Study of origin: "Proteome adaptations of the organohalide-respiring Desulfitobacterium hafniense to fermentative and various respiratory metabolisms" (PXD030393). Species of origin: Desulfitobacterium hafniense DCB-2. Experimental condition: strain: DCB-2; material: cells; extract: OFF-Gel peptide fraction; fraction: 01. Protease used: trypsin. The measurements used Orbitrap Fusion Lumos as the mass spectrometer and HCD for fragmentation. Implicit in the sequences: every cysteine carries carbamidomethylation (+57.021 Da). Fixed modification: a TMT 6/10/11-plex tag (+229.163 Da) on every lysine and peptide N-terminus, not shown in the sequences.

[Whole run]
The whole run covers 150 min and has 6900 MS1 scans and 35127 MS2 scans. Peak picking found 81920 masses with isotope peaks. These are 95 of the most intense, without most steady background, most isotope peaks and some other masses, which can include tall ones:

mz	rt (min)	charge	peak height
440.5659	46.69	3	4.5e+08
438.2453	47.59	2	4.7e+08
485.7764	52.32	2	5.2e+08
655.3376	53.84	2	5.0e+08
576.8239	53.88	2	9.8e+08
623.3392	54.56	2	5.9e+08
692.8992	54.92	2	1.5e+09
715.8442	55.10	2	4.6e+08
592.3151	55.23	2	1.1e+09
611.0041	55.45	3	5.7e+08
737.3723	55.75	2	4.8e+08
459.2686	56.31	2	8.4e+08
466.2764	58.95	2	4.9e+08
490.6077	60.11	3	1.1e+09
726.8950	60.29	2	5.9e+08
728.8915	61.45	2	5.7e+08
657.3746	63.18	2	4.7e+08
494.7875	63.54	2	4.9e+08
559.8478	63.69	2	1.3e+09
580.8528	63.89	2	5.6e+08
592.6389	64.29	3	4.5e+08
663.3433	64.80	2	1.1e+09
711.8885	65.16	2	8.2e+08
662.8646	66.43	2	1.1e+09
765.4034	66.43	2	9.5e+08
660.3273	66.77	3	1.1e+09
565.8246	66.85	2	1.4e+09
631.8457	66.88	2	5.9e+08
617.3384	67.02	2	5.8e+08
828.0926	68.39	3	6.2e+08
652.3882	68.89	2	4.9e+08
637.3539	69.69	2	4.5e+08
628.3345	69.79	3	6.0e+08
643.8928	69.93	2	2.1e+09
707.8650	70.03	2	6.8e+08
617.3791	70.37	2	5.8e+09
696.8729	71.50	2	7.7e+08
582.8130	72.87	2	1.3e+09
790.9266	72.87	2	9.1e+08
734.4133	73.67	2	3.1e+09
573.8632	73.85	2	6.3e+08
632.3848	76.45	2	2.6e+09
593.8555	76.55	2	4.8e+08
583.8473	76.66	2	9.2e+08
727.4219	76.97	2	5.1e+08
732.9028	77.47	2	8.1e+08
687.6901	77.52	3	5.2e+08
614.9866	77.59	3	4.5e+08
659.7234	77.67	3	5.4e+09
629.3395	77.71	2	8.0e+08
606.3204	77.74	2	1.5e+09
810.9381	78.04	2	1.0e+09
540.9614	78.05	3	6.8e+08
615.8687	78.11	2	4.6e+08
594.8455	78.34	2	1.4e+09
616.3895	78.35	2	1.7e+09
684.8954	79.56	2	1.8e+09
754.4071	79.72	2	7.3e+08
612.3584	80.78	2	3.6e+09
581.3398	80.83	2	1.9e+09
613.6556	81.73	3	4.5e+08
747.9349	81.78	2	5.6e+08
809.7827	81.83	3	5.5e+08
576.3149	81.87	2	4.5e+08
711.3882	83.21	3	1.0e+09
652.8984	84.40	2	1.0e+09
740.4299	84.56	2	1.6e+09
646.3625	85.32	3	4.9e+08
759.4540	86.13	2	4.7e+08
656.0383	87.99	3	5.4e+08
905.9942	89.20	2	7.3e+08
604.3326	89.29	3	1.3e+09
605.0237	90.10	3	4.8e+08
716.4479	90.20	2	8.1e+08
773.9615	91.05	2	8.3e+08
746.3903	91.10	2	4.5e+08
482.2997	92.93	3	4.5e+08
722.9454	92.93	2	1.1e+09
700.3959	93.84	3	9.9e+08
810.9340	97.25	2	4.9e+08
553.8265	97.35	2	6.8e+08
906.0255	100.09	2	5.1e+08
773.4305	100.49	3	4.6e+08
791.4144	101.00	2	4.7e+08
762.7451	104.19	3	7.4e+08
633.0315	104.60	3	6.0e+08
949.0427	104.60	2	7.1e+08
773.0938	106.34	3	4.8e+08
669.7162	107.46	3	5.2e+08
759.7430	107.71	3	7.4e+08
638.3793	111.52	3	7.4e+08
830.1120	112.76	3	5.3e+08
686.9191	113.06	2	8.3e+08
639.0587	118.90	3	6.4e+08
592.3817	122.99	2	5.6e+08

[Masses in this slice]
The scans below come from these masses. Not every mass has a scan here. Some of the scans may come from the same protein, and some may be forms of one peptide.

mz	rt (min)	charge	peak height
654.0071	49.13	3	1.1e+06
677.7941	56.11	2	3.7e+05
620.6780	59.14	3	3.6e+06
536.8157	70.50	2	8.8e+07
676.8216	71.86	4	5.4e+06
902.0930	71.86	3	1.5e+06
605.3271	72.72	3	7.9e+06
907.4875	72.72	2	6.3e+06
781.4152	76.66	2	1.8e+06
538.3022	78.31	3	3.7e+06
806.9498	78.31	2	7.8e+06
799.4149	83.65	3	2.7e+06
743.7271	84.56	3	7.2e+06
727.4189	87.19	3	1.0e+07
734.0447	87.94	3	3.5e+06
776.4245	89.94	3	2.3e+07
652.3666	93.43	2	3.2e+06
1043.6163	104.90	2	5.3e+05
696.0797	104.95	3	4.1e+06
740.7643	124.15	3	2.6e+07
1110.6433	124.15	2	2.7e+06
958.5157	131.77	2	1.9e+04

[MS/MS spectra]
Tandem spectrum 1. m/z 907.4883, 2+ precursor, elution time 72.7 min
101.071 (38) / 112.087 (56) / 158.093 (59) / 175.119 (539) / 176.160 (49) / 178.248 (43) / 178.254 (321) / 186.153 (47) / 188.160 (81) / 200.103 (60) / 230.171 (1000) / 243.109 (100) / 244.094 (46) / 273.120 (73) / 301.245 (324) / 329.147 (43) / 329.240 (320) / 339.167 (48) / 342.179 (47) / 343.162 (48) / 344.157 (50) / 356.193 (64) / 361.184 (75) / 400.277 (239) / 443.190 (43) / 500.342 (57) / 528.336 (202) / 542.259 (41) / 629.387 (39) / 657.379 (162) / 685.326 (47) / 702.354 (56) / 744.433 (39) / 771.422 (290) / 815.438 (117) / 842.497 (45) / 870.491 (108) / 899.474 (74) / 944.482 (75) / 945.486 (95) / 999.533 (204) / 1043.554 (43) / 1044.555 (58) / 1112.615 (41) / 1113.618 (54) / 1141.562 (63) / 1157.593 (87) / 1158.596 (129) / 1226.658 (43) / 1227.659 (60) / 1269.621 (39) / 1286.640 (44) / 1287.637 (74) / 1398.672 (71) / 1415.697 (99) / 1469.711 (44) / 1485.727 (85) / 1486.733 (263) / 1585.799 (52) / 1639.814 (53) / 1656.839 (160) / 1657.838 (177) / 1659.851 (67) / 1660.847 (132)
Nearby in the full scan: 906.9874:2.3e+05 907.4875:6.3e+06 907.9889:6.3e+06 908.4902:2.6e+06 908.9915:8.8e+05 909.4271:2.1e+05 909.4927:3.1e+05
Annotated peaks:
175.12  y1
361.18  y3
702.35  y6
815.44  y7
944.48  y8
1043.55  y9
1157.59  y10
1286.64  y11
1485.73  y13
329.24  b1
400.28  b2
528.34  b3
657.38  b4
771.42  b5
870.49  b6
999.53  b7
1112.62  b8
1226.66  b9
158.09  y1-NH3
273.12  y2-NH3
344.16  y3-NH3
685.33  y6-NH3
1269.62  y11-NH3
301.25  a1
500.34  a3
629.39  a4
842.50  a6
200.10  int(AQ)
243.11  int(NQ)
244.09  int(EN)
329.15  int(AQE)
342.18  int(NQV)
343.16  int(ENV)
356.19  int(LNQ)
443.19  int(AQEN)
101.07  immonium Q
112.09  immonium R-NH3
230.17  cleaved tag
1113.62  b8 M+1
1227.66  b9 M+1
Interpretation: VAQENVELNQVADR
Confidence: 0.99
From: Ribosomal protein L11 methyltransferase (prmA, B8FUN2)

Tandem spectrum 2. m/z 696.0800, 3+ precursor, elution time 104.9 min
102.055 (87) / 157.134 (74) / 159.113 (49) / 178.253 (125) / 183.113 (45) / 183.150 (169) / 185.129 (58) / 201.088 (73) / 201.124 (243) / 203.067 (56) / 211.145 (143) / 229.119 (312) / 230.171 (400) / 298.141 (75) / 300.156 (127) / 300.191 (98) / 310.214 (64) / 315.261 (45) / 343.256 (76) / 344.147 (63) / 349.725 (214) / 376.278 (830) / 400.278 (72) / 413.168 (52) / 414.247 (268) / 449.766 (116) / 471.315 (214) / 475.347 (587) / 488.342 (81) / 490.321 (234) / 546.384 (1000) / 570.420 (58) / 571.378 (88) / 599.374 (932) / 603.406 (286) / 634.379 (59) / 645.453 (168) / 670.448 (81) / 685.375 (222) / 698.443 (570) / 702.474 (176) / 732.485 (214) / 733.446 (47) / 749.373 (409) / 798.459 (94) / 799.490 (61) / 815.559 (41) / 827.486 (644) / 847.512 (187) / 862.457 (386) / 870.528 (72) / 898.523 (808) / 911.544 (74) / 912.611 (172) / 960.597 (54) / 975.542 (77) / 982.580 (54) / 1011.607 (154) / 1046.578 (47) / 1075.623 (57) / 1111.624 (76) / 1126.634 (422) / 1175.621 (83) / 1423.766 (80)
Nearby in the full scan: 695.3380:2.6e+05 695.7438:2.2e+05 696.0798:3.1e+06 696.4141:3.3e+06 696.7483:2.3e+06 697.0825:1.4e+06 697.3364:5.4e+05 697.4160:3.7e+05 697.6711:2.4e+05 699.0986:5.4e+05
Annotated peaks:
376.28  y1
475.35  y2
546.38  y3
645.45  y4
732.49  y5
847.51  y6
960.60  y7
1075.62  y8
343.26  b1
400.28  b2
471.32  b3
599.37  b4
698.44  b5
827.49  b6
898.52  b7
1011.61  b8
1126.63  b9
1423.77  b12-H2O
315.26  a1
571.38  a4
670.45  a5
799.49  a6
870.53  a7
157.13  int(AI-CO)
185.13  int(AI)
201.09  int(EA)
201.12  int(VE-CO)
203.07  int(DS)
229.12  int(VE)
300.16  int(VEA)
344.15  int(DLD)
102.06  immonium E
230.17  cleaved tag
Interpretation: LGAQVEAIDLDSVAVK
Confidence: 0.99
From: Ribosomal protein L11 methyltransferase (prmA, B8FUN2)

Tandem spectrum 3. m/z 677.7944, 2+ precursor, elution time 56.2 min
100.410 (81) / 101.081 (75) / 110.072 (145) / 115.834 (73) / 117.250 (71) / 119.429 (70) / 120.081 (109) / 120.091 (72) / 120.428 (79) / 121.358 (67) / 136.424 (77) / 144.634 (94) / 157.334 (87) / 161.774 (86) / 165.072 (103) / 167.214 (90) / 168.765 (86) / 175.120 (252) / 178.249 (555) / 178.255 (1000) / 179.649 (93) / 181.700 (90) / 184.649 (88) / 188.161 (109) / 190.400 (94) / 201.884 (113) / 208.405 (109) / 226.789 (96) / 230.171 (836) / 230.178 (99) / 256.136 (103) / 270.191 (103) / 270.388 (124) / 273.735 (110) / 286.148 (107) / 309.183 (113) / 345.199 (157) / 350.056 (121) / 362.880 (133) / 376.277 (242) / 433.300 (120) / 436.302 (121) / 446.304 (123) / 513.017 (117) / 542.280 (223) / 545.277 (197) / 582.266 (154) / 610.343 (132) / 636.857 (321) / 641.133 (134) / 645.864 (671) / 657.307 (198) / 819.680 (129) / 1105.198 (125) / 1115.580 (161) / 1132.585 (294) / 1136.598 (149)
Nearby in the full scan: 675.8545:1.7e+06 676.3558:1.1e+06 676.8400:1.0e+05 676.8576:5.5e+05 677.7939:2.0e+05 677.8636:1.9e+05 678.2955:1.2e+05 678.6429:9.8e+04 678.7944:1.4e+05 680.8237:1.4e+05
Annotated peaks: -
Interpretation: unidentified

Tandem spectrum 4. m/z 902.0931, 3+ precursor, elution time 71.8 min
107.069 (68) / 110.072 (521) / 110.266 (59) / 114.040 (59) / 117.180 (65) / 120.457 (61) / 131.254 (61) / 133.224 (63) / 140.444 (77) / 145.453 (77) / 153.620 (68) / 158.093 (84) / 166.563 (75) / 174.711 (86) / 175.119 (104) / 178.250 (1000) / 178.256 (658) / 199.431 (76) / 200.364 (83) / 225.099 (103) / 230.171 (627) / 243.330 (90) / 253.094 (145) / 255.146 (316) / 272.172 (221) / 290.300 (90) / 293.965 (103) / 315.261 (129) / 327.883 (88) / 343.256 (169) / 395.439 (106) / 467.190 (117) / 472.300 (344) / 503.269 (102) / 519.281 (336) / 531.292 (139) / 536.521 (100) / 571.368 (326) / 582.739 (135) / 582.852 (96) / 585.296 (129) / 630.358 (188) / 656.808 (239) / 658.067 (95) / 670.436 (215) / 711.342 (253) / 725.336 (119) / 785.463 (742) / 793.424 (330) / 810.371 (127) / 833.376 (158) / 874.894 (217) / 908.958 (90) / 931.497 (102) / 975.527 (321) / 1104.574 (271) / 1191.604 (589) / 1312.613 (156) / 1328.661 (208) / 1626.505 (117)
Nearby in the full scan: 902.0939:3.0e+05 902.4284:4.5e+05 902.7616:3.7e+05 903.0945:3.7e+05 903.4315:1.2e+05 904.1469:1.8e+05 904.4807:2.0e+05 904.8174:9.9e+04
Annotated peaks:
175.12  y1
272.17  y2
531.29  y5
630.36  y6
793.42  y7
343.26  b1
472.30  b2
571.37  b3
670.44  b4
785.46  b5
519.28  b7²⁺
1312.61  b9
656.81  b9²⁺
725.34  b10²⁺
833.38  b12²⁺
158.09  y1-NH3
255.15  y2-NH3
975.53  y9-CH4SO
1104.57  y10-CH4SO
1191.60  y11-CH4SO
1328.66  y12-CH4SO
315.26  a1
225.10  int(HS)
253.09  int(DH)
467.19  int(VDHD)
110.07  immonium H
230.17  cleaved tag
Interpretation: IEVVDHDCDHSEM[+15.9949]VYVGTTPR
Confidence: 0.99
From: Uncharacterized protein (Dhaf_1524, B8FP51)

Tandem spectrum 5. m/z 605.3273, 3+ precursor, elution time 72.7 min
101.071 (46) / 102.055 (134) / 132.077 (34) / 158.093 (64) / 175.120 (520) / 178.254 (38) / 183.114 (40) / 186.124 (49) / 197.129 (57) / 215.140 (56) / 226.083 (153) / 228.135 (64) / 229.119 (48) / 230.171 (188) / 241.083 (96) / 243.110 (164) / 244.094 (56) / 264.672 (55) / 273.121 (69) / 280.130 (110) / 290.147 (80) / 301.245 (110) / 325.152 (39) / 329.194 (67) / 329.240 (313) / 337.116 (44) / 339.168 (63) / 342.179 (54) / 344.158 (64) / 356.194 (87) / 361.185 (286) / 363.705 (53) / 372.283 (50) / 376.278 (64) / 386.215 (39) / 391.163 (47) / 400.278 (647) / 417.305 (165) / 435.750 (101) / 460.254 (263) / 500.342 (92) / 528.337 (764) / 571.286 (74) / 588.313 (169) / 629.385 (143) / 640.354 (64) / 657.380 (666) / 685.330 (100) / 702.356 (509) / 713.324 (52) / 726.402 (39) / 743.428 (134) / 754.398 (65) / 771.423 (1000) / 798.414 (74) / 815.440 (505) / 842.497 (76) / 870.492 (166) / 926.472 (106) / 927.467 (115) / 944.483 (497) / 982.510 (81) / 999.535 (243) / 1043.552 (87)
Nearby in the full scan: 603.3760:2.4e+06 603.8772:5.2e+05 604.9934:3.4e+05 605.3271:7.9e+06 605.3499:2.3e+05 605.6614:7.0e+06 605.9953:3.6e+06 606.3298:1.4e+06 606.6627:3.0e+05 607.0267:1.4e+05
Same neutral mass as scan 1, at another charge and at about the same time. The peaks in common include scan 1's b6, b7, y1, y3, y6, y7, y8 and y9.
Annotated peaks:
175.12  y1
290.15  y2
361.19  y3
460.25  y4
588.31  y5
702.36  y6
815.44  y7
944.48  y8
1043.55  y9
329.24  b1
400.28  b2
528.34  b3
657.38  b4
771.42  b5
870.49  b6
999.54  b7
158.09  y1-NH3
273.12  y2-NH3
344.16  y3-NH3
571.29  y5-NH3
685.33  y6-NH3
798.41  y7-NH3
926.47  y8-H2O
640.35  b4-NH3
754.40  b5-NH3
982.51  b7-NH3
301.25  a1
372.28  a2
500.34  a3
629.39  a4
743.43  a5
842.50  a6
226.08  int(EN-H2O)
228.14  int(LN)
229.12  int(VE)
243.11  int(NQ)
244.09  int(EN)
342.18  int(NQV)
356.19  int(LNQ)
101.07  immonium Q
102.06  immonium E
230.17  cleaved tag
Interpretation: VAQENVELNQVADR
Confidence: 0.99
From: Ribosomal protein L11 methyltransferase (prmA, B8FUN2)

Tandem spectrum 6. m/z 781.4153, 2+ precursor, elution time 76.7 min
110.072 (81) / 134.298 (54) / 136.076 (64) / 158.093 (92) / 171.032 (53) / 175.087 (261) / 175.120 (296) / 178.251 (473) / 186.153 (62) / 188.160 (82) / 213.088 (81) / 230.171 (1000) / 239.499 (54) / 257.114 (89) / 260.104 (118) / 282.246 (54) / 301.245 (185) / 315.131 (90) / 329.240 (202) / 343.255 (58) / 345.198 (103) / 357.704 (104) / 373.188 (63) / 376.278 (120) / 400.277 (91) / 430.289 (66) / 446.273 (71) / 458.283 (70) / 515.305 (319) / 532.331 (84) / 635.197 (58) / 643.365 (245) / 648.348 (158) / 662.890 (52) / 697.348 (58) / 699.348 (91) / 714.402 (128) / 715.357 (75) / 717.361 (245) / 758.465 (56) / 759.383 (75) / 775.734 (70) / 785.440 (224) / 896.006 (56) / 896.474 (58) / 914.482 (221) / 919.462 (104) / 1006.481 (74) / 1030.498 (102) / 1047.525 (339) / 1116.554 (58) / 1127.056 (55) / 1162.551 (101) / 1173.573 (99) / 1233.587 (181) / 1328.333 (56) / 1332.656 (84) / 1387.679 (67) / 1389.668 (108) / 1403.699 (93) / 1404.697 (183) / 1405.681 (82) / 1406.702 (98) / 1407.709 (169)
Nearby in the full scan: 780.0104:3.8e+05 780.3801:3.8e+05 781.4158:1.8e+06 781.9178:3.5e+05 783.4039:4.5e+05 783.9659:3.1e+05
Annotated peaks: -
Interpretation: unidentified

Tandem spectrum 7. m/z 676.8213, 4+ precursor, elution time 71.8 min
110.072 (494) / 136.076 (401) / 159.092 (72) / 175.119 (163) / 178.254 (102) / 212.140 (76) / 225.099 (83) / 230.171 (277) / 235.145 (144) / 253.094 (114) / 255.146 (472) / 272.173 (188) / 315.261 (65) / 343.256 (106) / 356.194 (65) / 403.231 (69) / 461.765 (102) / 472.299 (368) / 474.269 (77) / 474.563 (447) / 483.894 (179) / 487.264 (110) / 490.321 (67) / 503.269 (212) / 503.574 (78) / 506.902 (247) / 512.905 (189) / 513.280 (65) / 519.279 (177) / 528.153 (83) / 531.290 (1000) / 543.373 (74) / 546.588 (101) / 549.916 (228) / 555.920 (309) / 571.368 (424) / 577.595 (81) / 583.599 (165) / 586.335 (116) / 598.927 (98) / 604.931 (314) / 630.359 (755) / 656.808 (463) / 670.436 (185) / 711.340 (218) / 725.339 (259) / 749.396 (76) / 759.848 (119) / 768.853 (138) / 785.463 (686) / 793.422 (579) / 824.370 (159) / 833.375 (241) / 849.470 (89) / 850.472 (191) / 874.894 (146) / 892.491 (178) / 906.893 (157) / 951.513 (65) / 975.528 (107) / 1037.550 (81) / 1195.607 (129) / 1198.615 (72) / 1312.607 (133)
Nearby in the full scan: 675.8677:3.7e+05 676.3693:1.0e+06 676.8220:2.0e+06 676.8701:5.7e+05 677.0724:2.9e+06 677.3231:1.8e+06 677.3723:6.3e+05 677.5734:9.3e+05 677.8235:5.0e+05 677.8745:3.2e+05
The same neutral mass as scan 4, at another charge and at about the same time. The peaks in common include scan 4's b9²⁺, b10²⁺, b12²⁺, y1, y2, y5, y6 and y7.
Annotated peaks:
175.12  y1
272.17  y2
474.27  y4
531.29  y5
630.36  y6
793.42  y7
892.49  y8
343.26  b1
472.30  b2
571.37  b3
670.44  b4
785.46  b5
461.77  b6²⁺
1037.55  b7
519.28  b7²⁺
1312.61  b9
656.81  b9²⁺
725.34  b10²⁺
483.89  b10³⁺
768.85  b11²⁺
512.91  b11³⁺
833.38  b12²⁺
555.92  b12³⁺
906.89  b13²⁺
604.93  b13³⁺
255.15  y2-NH3
356.19  y3-NH3
513.28  y5-H2O
975.53  y9-CH4SO
759.85  b11-H2O²⁺
824.37  b12-H2O²⁺
315.26  a1
543.37  a3
225.10  int(HS)
253.09  int(DH)
528.15  int(DHDC)
110.07  immonium H
136.08  immonium Y
230.17  cleaved tag
Interpretation: IEVVDHDCDHSEM[+15.9949]VYVGTTPR
Confidence: 0.99
From: Uncharacterized protein (Dhaf_1524, B8FP51)

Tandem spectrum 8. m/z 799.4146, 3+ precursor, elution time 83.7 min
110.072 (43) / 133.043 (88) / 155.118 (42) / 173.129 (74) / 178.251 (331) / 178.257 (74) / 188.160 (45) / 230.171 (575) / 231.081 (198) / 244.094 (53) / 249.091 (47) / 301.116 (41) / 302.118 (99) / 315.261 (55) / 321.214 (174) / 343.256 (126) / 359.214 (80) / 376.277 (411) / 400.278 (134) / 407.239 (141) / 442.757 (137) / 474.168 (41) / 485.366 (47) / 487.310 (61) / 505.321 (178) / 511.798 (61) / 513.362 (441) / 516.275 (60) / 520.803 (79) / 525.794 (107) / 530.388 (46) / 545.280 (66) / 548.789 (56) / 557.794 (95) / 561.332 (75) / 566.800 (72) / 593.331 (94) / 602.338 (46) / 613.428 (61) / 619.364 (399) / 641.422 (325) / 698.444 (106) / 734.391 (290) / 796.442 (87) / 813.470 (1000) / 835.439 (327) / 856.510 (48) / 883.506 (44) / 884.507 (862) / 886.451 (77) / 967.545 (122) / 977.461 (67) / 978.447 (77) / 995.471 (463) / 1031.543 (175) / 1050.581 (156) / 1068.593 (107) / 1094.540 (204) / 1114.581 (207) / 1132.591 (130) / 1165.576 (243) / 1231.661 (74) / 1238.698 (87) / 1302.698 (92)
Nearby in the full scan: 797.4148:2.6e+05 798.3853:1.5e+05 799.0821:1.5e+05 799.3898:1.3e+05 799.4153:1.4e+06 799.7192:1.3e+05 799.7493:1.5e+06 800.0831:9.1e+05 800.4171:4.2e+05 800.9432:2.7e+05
Annotated peaks:
376.28  y1
505.32  y2
619.36  y3
734.39  y4
835.44  y5
995.47  y6
1094.54  y7
1165.58  y8
343.26  b1
400.28  b2
513.36  b3
641.42  b4
698.44  b5
813.47  b6
884.51  b7
1031.54  b8
1132.59  b9
1231.66  b10
1302.70  b11
487.31  y2-H2O
602.34  y3-NH3
977.46  y6-H2O
978.45  y6-NH3
796.44  b6-NH3
967.55  b8-CH4SO
1068.59  b9-CH4SO
1114.58  b9-H2O
1238.70  b11-CH4SO
315.26  a1
485.37  a3
613.43  a4
856.51  a7
231.08  int(M[+15.9949]T-H2O)
244.09  int(NE)
249.09  int(M[+15.9949]T)
301.12  int(QGD)
133.04  immonium C(cam)
230.17  cleaved tag
Interpretation: IGLQGDAM[+15.9949]TVAVCTDNEK
Confidence: 0.99
From: Uncharacterized protein (Dhaf_1087, B8FZS3)

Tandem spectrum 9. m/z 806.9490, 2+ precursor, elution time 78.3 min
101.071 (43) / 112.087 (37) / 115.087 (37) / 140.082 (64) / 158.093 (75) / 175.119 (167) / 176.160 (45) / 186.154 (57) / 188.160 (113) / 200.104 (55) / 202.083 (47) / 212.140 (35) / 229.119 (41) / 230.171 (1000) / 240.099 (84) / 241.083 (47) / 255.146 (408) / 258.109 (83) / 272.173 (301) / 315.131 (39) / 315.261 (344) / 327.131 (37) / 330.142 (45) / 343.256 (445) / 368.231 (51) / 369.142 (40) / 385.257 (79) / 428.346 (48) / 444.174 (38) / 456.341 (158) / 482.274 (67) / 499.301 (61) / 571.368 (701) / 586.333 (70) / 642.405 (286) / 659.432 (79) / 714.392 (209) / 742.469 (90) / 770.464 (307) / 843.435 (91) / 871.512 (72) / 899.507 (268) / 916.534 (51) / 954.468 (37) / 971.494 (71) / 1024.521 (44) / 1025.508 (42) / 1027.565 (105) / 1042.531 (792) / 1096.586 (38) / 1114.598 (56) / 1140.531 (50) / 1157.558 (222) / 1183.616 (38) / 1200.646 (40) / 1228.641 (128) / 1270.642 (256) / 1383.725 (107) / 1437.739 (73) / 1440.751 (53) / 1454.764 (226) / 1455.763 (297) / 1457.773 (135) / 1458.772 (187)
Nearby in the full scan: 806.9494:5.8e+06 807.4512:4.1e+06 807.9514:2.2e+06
Annotated peaks:
175.12  y1
272.17  y2
385.26  y3
499.30  y4
586.33  y5
714.39  y6
843.44  y7
971.49  y8
1042.53  y9
1157.56  y10
1270.64  y11
343.26  b1
456.34  b2
571.37  b3
642.41  b4
770.46  b5
899.51  b6
1027.57  b7
1114.60  b8
1228.64  b9
158.09  y1-NH3
255.15  y2-NH3
368.23  y3-NH3
482.27  y4-NH3
954.47  y8-NH3
1024.52  y9-H2O
1025.51  y9-NH3
1140.53  y10-NH3
1096.59  b8-H2O
315.26  a1
428.35  a2
742.47  a5
871.51  a6
1200.65  a9
200.10  int(AQ)
202.08  int(SN)
229.12  int(LD)
240.10  int(QE-H2O)
258.11  int(QE)
315.13  int(DAQ)
330.14  int(QSN)
444.17  int(DAQE)
101.07  immonium Q
112.09  immonium R-NH3
230.17  cleaved tag
Interpretation: LLDAQEQSNLPR
Confidence: 0.99
From: Recombinase RmuC (Dhaf_3231, B8G1J7)

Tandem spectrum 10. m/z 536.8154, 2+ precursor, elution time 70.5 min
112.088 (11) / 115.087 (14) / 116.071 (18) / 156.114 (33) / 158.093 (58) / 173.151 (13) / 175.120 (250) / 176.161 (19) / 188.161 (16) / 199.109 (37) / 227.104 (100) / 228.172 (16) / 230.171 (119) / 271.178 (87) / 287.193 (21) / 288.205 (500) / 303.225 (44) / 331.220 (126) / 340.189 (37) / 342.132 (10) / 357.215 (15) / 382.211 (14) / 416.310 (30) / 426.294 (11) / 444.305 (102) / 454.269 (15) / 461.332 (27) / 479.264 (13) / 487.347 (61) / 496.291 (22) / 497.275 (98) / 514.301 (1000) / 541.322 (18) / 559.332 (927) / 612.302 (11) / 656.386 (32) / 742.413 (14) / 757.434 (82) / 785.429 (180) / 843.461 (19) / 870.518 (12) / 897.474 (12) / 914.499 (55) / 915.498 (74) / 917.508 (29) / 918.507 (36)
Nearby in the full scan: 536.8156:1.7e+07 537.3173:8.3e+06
Annotated peaks:
175.12  y1
288.21  y2
514.30  y4
742.41  y6
331.22  b1
444.31  b2
559.33  b3
656.39  b4
785.43  b5
158.09  y1-NH3
271.18  y2-NH3
496.29  y4-H2O
497.28  y4-NH3
612.30  y5-NH3
426.29  b2-H2O
541.32  b3-H2O
303.23  a1
416.31  a2
757.43  a5
199.11  int(PE-CO)
227.10  int(PE)
340.19  int(PEL)
342.13  int(DPE)
112.09  immonium R-NH3
230.17  cleaved tag
Interpretation: TLDPELR
Confidence: 0.99
From: Uncharacterized protein (Dhaf_1524, B8FP51)

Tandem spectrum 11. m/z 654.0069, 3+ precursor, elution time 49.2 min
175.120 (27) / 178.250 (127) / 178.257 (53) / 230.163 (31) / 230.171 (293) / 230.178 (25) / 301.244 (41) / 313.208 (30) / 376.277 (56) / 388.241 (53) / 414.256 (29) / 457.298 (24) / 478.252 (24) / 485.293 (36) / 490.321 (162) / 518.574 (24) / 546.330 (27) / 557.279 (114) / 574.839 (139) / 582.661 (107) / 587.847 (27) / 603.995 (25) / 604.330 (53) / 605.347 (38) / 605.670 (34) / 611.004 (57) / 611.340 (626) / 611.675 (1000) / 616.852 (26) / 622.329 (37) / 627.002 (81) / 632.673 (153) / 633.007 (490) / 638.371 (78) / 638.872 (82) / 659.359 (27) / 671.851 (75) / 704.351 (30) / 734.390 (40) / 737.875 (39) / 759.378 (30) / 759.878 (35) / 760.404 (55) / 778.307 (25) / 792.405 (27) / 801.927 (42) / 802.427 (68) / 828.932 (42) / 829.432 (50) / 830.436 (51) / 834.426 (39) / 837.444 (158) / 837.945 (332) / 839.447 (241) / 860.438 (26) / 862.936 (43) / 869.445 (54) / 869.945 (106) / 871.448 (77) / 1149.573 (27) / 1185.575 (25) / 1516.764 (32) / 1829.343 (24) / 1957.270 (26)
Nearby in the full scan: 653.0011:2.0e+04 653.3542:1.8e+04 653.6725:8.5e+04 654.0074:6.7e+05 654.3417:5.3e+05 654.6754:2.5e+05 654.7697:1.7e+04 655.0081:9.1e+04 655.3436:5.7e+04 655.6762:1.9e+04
Annotated peaks:
376.28  y1
490.32  y2
605.35  y3
734.39  y4
546.33  y5²⁺
792.41  y9²⁺
760.40  y9-CH4SO²⁺
557.28  b3-CH4SO
478.25  a2
632.67  precursor-CH4SO³⁺
230.17  cleaved tag
Interpretation: M[+15.9949]EDTM[+15.9949]KEDNK
Confidence: 0.99
From: Prokaryotic membrane lipoprotein lipid attachment site profile (Dhaf_4593, B8FWU6)

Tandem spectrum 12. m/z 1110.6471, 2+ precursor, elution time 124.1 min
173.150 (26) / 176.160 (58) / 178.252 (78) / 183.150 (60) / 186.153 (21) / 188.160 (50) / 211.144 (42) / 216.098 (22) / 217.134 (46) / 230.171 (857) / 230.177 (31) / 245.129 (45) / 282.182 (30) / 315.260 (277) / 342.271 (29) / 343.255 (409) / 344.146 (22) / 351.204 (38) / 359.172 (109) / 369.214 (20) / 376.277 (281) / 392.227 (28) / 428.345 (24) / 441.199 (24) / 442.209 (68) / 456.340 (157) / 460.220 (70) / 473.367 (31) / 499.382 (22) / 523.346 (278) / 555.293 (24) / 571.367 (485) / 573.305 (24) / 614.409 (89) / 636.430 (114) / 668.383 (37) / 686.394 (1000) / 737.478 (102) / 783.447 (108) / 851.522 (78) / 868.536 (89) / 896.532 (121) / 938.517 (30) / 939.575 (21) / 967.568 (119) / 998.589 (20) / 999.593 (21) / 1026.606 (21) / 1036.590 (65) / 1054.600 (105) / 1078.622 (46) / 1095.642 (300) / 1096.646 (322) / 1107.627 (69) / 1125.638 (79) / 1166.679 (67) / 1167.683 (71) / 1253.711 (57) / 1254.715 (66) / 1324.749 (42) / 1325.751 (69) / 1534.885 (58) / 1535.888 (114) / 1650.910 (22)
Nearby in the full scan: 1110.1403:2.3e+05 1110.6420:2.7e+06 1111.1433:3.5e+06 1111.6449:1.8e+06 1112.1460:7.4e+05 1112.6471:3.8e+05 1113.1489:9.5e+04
Annotated peaks:
376.28  y1
523.35  y2
636.43  y3
737.48  y4
851.52  y5
998.59  y6
1095.64  y7
1166.68  y8
1253.71  y9
1324.75  y10
1534.89  y12
343.26  b1
456.34  b2
571.37  b3
686.39  b4
783.45  b5
896.53  b6
967.57  b7
1054.60  b8
1125.64  b9
1078.62  y7-NH3
668.38  b4-H2O
1036.59  b8-H2O
1107.63  b9-H2O
315.26  a1
428.35  a2
868.54  a6
939.58  a7
1026.61  a8
183.15  int(PI-CO)
211.14  int(PI)
216.10  int(NT)
217.13  int(PF-CO)
245.13  int(PF)
282.18  int(PIA)
344.15  int(LDD)
359.17  int(PFN)
369.21  int(PIAS)
441.20  int(LDDP)
460.22  int(PFNT)
573.31  int(PFNTL)
230.17  cleaved tag
999.59  y6 M+1
1096.65  y7 M+1
1167.68  y8 M+1
1254.72  y9 M+1
Interpretation: ILDDPIASAPFNTLFK
Confidence: 0.99
From: Uncharacterized protein (Dhaf_1524, B8FP51)

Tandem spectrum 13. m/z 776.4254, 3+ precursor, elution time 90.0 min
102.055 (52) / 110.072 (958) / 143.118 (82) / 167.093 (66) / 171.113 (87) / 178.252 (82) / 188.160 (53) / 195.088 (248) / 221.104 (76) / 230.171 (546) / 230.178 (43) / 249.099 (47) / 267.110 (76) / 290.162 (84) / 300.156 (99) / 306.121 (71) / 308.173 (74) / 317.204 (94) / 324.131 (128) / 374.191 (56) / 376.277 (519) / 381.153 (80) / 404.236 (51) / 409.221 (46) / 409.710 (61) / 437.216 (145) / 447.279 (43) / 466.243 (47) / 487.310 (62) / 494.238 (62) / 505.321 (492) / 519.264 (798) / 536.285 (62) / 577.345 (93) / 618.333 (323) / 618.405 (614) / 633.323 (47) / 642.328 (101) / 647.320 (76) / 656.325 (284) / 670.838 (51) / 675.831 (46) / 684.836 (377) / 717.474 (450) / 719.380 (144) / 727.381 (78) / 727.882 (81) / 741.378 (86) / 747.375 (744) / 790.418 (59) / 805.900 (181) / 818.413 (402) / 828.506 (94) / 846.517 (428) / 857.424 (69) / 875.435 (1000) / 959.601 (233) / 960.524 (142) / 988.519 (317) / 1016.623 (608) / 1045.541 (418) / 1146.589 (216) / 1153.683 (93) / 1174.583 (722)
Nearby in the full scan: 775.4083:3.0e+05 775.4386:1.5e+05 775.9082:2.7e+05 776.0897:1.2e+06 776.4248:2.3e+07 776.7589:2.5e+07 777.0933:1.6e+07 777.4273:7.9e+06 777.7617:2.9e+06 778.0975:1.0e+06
Annotated peaks:
376.28  y1
505.32  y2
618.41  y3
717.47  y4
846.52  y5
959.60  y6
1016.62  y7
1153.68  y8
577.35  y8²⁺
317.20  b1
404.24  b2
519.26  b3
618.33  b4
747.38  b5
818.41  b6
875.44  b7
988.52  b8
1045.54  b9
1174.58  b10
656.33  b11²⁺
684.84  b12²⁺
741.38  b13²⁺
805.90  b14²⁺
487.31  y2-H2O
828.51  y5-H2O
857.42  b7-H2O
647.32  b11-H2O²⁺
675.83  b12-H2O²⁺
719.38  a5
790.42  a6
960.52  a8
1146.59  a10
143.12  int(GL-CO)
167.09  int(HG-CO)
171.11  int(GL)
195.09  int(HG)
249.10  int(EH-H2O)
267.11  int(EH)
300.16  int(VEA)
306.12  int(GEH-H2O)
308.17  int(HGL)
324.13  int(GEH)
381.15  int(GEHG)
437.22  int(LGEH)
102.06  immonium E
110.07  immonium H
230.17  cleaved tag
Interpretation: SSDVEAGLGEHGLEVLEK
Confidence: 0.99
From: Ribosomal protein L11 methyltransferase (prmA, B8FUN2)

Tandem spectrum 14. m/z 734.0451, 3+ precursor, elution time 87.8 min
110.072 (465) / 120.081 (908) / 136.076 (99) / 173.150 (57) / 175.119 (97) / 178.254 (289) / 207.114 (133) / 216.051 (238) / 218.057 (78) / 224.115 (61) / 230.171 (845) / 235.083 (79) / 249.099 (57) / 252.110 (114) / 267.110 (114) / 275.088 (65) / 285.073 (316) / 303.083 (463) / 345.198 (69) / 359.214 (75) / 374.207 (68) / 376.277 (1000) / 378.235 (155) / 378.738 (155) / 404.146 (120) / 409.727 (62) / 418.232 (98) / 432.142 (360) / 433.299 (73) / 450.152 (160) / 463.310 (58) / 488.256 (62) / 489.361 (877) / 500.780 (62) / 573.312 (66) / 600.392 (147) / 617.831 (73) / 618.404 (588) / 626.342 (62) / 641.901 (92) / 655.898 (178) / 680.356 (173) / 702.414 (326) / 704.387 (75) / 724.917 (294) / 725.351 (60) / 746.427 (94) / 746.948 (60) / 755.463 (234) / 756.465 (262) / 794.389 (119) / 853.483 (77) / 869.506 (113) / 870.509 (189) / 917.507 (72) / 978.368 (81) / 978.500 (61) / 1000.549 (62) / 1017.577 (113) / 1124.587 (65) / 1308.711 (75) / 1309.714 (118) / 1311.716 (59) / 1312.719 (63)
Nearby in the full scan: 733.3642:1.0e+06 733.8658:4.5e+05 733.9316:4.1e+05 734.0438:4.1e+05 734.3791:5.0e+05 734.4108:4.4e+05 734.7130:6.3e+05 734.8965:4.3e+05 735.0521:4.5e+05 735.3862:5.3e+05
Annotated peaks:
175.12  y1
917.51  y8
794.39  b5
1000.55  y9-CH4SO
120.08  immonium F
230.17  cleaved tag
Interpretation: FSDSQLTQM[+15.9949]SEIATLQR
Confidence: 0.30
Alternatives: something unlisted, 0.70
From: Recombinase RmuC (Dhaf_3231, B8G1J7), if the peptide is right

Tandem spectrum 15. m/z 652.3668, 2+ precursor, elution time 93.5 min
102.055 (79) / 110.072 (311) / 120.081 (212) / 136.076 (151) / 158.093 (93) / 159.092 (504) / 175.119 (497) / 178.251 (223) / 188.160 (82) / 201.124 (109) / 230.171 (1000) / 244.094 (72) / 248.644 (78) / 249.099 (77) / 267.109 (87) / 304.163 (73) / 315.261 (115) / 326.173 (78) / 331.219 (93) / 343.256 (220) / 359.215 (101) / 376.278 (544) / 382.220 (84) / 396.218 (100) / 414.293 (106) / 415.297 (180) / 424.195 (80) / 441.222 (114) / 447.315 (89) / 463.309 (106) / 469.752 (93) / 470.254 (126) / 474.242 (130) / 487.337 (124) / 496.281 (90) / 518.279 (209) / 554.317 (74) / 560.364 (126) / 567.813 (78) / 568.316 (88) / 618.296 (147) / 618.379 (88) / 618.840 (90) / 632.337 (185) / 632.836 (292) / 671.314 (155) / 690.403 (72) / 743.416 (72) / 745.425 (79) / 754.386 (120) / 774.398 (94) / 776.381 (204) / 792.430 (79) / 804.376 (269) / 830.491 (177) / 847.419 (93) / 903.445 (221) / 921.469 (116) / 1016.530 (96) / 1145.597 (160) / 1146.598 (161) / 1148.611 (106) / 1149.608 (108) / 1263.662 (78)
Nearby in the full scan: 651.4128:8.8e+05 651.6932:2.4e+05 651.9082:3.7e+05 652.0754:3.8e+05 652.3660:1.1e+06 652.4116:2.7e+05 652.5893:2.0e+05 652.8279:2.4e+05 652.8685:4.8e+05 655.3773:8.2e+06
Annotated peaks:
175.12  y1
830.49  y7
359.22  b1
474.24  b2
618.30  b4
804.38  b5
903.45  b6
1016.53  b7
158.09  y1-NH3
331.22  a1
776.38  a5
102.06  immonium E
159.09  immonium W
230.17  cleaved tag
Interpretation: EDSGWVLLR
Confidence: 0.99
From: Ribosomal protein L11 methyltransferase (prmA, B8FUN2)

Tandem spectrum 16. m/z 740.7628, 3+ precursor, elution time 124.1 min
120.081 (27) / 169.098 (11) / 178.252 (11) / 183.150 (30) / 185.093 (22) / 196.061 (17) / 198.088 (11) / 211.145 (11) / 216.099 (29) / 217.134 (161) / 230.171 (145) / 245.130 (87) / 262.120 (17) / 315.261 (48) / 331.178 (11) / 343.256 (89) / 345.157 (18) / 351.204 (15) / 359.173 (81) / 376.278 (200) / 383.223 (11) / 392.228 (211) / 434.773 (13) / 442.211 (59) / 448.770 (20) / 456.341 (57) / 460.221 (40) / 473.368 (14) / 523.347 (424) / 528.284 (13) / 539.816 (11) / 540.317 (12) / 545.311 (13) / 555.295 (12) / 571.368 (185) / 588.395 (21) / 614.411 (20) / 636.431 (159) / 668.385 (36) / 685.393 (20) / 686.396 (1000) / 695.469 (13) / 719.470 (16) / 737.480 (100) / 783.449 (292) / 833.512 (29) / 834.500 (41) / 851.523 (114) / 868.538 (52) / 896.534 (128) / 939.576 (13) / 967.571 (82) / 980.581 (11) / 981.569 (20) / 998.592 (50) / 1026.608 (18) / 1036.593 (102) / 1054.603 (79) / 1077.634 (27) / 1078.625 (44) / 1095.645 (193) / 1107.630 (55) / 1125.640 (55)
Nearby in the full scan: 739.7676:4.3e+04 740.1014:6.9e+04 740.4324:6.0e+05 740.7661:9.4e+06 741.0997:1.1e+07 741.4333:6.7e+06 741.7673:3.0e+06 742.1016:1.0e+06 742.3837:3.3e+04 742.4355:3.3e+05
Same neutral mass as scan 12, at another charge and at about the same time. Shared peaks include scan 12's b9, y1, y2, y3, y4, y5, y6 and y7.
Annotated peaks:
376.28  y1
523.35  y2
636.43  y3
737.48  y4
851.52  y5
998.59  y6
1095.65  y7
343.26  b1
456.34  b2
571.37  b3
686.40  b4
783.45  b5
896.53  b6
967.57  b7
1054.60  b8
1125.64  b9
719.47  y4-H2O
833.51  y5-H2O
834.50  y5-NH3
980.58  y6-H2O
981.57  y6-NH3
1077.63  y7-H2O
1078.63  y7-NH3
539.82  y7-NH3²⁺
668.39  b4-H2O
1036.59  b8-H2O
1107.63  b9-H2O
315.26  a1
868.54  a6
939.58  a7
1026.61  a8
169.10  int(AP)
183.15  int(PI-CO)
198.09  int(NT-H2O)
211.15  int(PI)
216.10  int(NT)
217.13  int(PF-CO)
245.13  int(PF)
262.12  int(FN)
359.17  int(PFN)
460.22  int(PFNT)
120.08  immonium F
230.17  cleaved tag
540.32  y7-NH3²⁺ M+1
Interpretation: ILDDPIASAPFNTLFK
Confidence: 0.99
From: Uncharacterized protein (Dhaf_1524, B8FP51)

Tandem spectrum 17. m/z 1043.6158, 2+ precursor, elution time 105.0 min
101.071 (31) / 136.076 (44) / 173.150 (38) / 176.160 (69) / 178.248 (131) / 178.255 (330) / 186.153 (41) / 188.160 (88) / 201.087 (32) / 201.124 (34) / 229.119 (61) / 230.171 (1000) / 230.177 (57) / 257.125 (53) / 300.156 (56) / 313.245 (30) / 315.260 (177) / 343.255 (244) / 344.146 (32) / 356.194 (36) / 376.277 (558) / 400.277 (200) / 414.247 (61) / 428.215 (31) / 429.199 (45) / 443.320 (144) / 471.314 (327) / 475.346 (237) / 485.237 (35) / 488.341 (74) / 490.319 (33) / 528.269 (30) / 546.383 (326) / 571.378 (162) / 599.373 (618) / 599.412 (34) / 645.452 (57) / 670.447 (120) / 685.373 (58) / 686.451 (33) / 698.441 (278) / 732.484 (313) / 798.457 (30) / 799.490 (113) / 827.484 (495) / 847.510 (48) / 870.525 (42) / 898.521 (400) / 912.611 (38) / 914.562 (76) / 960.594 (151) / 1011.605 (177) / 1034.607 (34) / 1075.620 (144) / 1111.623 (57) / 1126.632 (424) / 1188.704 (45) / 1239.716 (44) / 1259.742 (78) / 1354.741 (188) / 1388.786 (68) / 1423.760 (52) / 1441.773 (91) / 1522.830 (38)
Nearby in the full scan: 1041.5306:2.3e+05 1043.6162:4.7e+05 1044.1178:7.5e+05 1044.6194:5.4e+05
Same neutral mass as scan 2, at another charge and at about the same time. Shared peaks include scan 2's y1, y2, y3, y4, y5, y6, y7 and y8.
Annotated peaks:
376.28  y1
475.35  y2
546.38  y3
645.45  y4
732.48  y5
847.51  y6
960.59  y7
1075.62  y8
1188.70  y9
1259.74  y10
1388.79  y11
343.26  b1
400.28  b2
471.31  b3
599.37  b4
698.44  b5
827.48  b6
898.52  b7
1011.61  b8
1126.63  b9
1239.72  b10
1354.74  b11
1441.77  b12
1423.76  b12-H2O
1522.83  b13-H2O
315.26  a1
443.32  a3
571.38  a4
670.45  a5
799.49  a6
870.53  a7
1034.61  precursor-H2O²⁺
201.09  int(EA)
201.12  int(VE-CO)
229.12  int(VE)
257.13  int(GAQ)
300.16  int(VEA)
344.15  int(DLD)
356.19  int(GAQV)
428.22  int(AQVE)
429.20  int(EAID)
101.07  immonium Q
230.17  cleaved tag
Interpretation: LGAQVEAIDLDSVAVK
Confidence: 0.99
From: Ribosomal protein L11 methyltransferase (prmA, B8FUN2)

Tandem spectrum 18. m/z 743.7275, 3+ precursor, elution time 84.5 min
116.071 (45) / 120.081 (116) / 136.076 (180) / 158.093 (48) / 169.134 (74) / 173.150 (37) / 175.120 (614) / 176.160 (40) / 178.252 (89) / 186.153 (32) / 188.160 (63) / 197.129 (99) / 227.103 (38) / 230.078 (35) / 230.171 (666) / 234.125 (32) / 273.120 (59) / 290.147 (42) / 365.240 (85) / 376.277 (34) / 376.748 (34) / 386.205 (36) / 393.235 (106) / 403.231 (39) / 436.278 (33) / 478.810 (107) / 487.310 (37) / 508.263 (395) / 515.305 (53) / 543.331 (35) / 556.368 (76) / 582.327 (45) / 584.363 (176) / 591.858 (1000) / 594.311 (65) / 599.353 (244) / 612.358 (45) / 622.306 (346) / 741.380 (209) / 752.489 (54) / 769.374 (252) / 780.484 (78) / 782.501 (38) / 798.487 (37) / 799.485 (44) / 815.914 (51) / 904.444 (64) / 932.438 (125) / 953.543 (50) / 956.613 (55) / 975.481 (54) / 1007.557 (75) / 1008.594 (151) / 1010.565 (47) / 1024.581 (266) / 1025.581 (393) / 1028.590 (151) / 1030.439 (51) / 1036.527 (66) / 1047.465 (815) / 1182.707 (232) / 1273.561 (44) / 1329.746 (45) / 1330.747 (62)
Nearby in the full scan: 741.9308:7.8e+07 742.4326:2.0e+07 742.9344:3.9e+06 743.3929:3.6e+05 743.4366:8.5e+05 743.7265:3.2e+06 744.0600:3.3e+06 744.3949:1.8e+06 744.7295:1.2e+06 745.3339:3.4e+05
Annotated peaks:
175.12  y1
290.15  y2
403.23  y3
599.35  y5
956.61  y6
478.81  y6²⁺
543.33  y7²⁺
1182.71  y8
591.86  y8²⁺
393.24  b1
508.26  b2
622.31  b3
769.37  b4
932.44  b5
1047.47  b6
1273.56  b8
815.91  b9²⁺
158.09  y1-NH3
273.12  y2-NH3
386.21  y3-NH3
582.33  y5-NH3
1030.44  b6-NH3
365.24  a1
594.31  a3
741.38  a4
904.44  a5
169.13  int(PV-CO)
197.13  int(PV)
227.10  int(PE)
230.08  int(DN)
487.31  int(EK)
584.36  int(PEK)
780.48  int(PEKPV)
120.08  immonium F
136.08  immonium Y
230.17  cleaved tag
Interpretation: YDNFYDPEKPVIDR
Confidence: 0.99
From: Uncharacterized protein (Dhaf_1087, B8FZS3)

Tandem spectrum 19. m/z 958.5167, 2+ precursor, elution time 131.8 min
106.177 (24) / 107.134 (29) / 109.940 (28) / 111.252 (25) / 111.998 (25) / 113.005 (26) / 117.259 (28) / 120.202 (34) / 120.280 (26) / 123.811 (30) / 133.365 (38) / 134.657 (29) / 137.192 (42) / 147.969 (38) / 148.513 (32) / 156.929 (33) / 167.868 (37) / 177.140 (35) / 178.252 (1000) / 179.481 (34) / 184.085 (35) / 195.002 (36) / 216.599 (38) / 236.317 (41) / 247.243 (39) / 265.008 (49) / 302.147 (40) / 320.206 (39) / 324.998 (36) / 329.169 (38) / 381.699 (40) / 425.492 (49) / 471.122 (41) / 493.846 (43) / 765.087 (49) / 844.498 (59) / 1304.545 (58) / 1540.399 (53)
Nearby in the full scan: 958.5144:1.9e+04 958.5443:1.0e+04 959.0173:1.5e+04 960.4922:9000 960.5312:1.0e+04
Annotated peaks: -
Interpretation: unassigned

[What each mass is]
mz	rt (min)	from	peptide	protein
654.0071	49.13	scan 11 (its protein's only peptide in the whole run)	M[+15.9949]EDTM[+15.9949]KEDNK	Prokaryotic membrane lipoprotein lipid attachment site profile (B8FWU6) (rests on one peptide)
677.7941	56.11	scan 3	unknown	-
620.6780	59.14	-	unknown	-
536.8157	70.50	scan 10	TLDPELR	Uncharacterized protein (B8FP51)
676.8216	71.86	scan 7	IEVVDHDCDHSEM[+15.9949]VYVGTTPR	Uncharacterized protein (B8FP51)
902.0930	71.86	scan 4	IEVVDHDCDHSEM[+15.9949]VYVGTTPR	Uncharacterized protein (B8FP51)
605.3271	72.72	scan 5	VAQENVELNQVADR	prmA
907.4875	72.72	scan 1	VAQENVELNQVADR	prmA
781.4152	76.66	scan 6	unknown	-
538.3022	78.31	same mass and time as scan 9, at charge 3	LLDAQEQSNLPR	Recombinase RmuC (B8G1J7)
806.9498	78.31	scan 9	LLDAQEQSNLPR	Recombinase RmuC (B8G1J7)
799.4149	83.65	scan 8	IGLQGDAM[+15.9949]TVAVCTDNEK	Uncharacterized protein (B8FZS3)
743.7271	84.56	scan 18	YDNFYDPEKPVIDR	Uncharacterized protein (B8FZS3)
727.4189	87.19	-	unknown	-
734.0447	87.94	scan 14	FSDSQLTQM[+15.9949]SEIATLQR (only a guess)	Recombinase RmuC (B8G1J7), if the peptide is right
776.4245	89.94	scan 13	SSDVEAGLGEHGLEVLEK	prmA
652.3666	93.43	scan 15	EDSGWVLLR	prmA
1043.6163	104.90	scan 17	LGAQVEAIDLDSVAVK	prmA
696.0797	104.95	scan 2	LGAQVEAIDLDSVAVK	prmA
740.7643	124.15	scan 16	ILDDPIASAPFNTLFK	Uncharacterized protein (B8FP51)
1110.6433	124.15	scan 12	ILDDPIASAPFNTLFK	Uncharacterized protein (B8FP51)
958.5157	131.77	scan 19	unknown	-

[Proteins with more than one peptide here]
- Scans 1, 2, 5, 13, 15 and 17: 4 peptides of Ribosomal protein L11 methyltransferase (prmA, B8FUN2). These scans cover residues 193-222, 277-294 and 296-304 of its 312 residues.
- Scans 4, 7, 10, 12 and 16: 3 peptides of Uncharacterized protein (Dhaf_1524, B8FP51). These scans cover residues 45-60, 128-148 and 343-349 of its 425 residues.
- Scans 8 and 18: 2 peptides of Uncharacterized protein (Dhaf_1087, B8FZS3). These scans cover residues 93-124 of its 159 residues.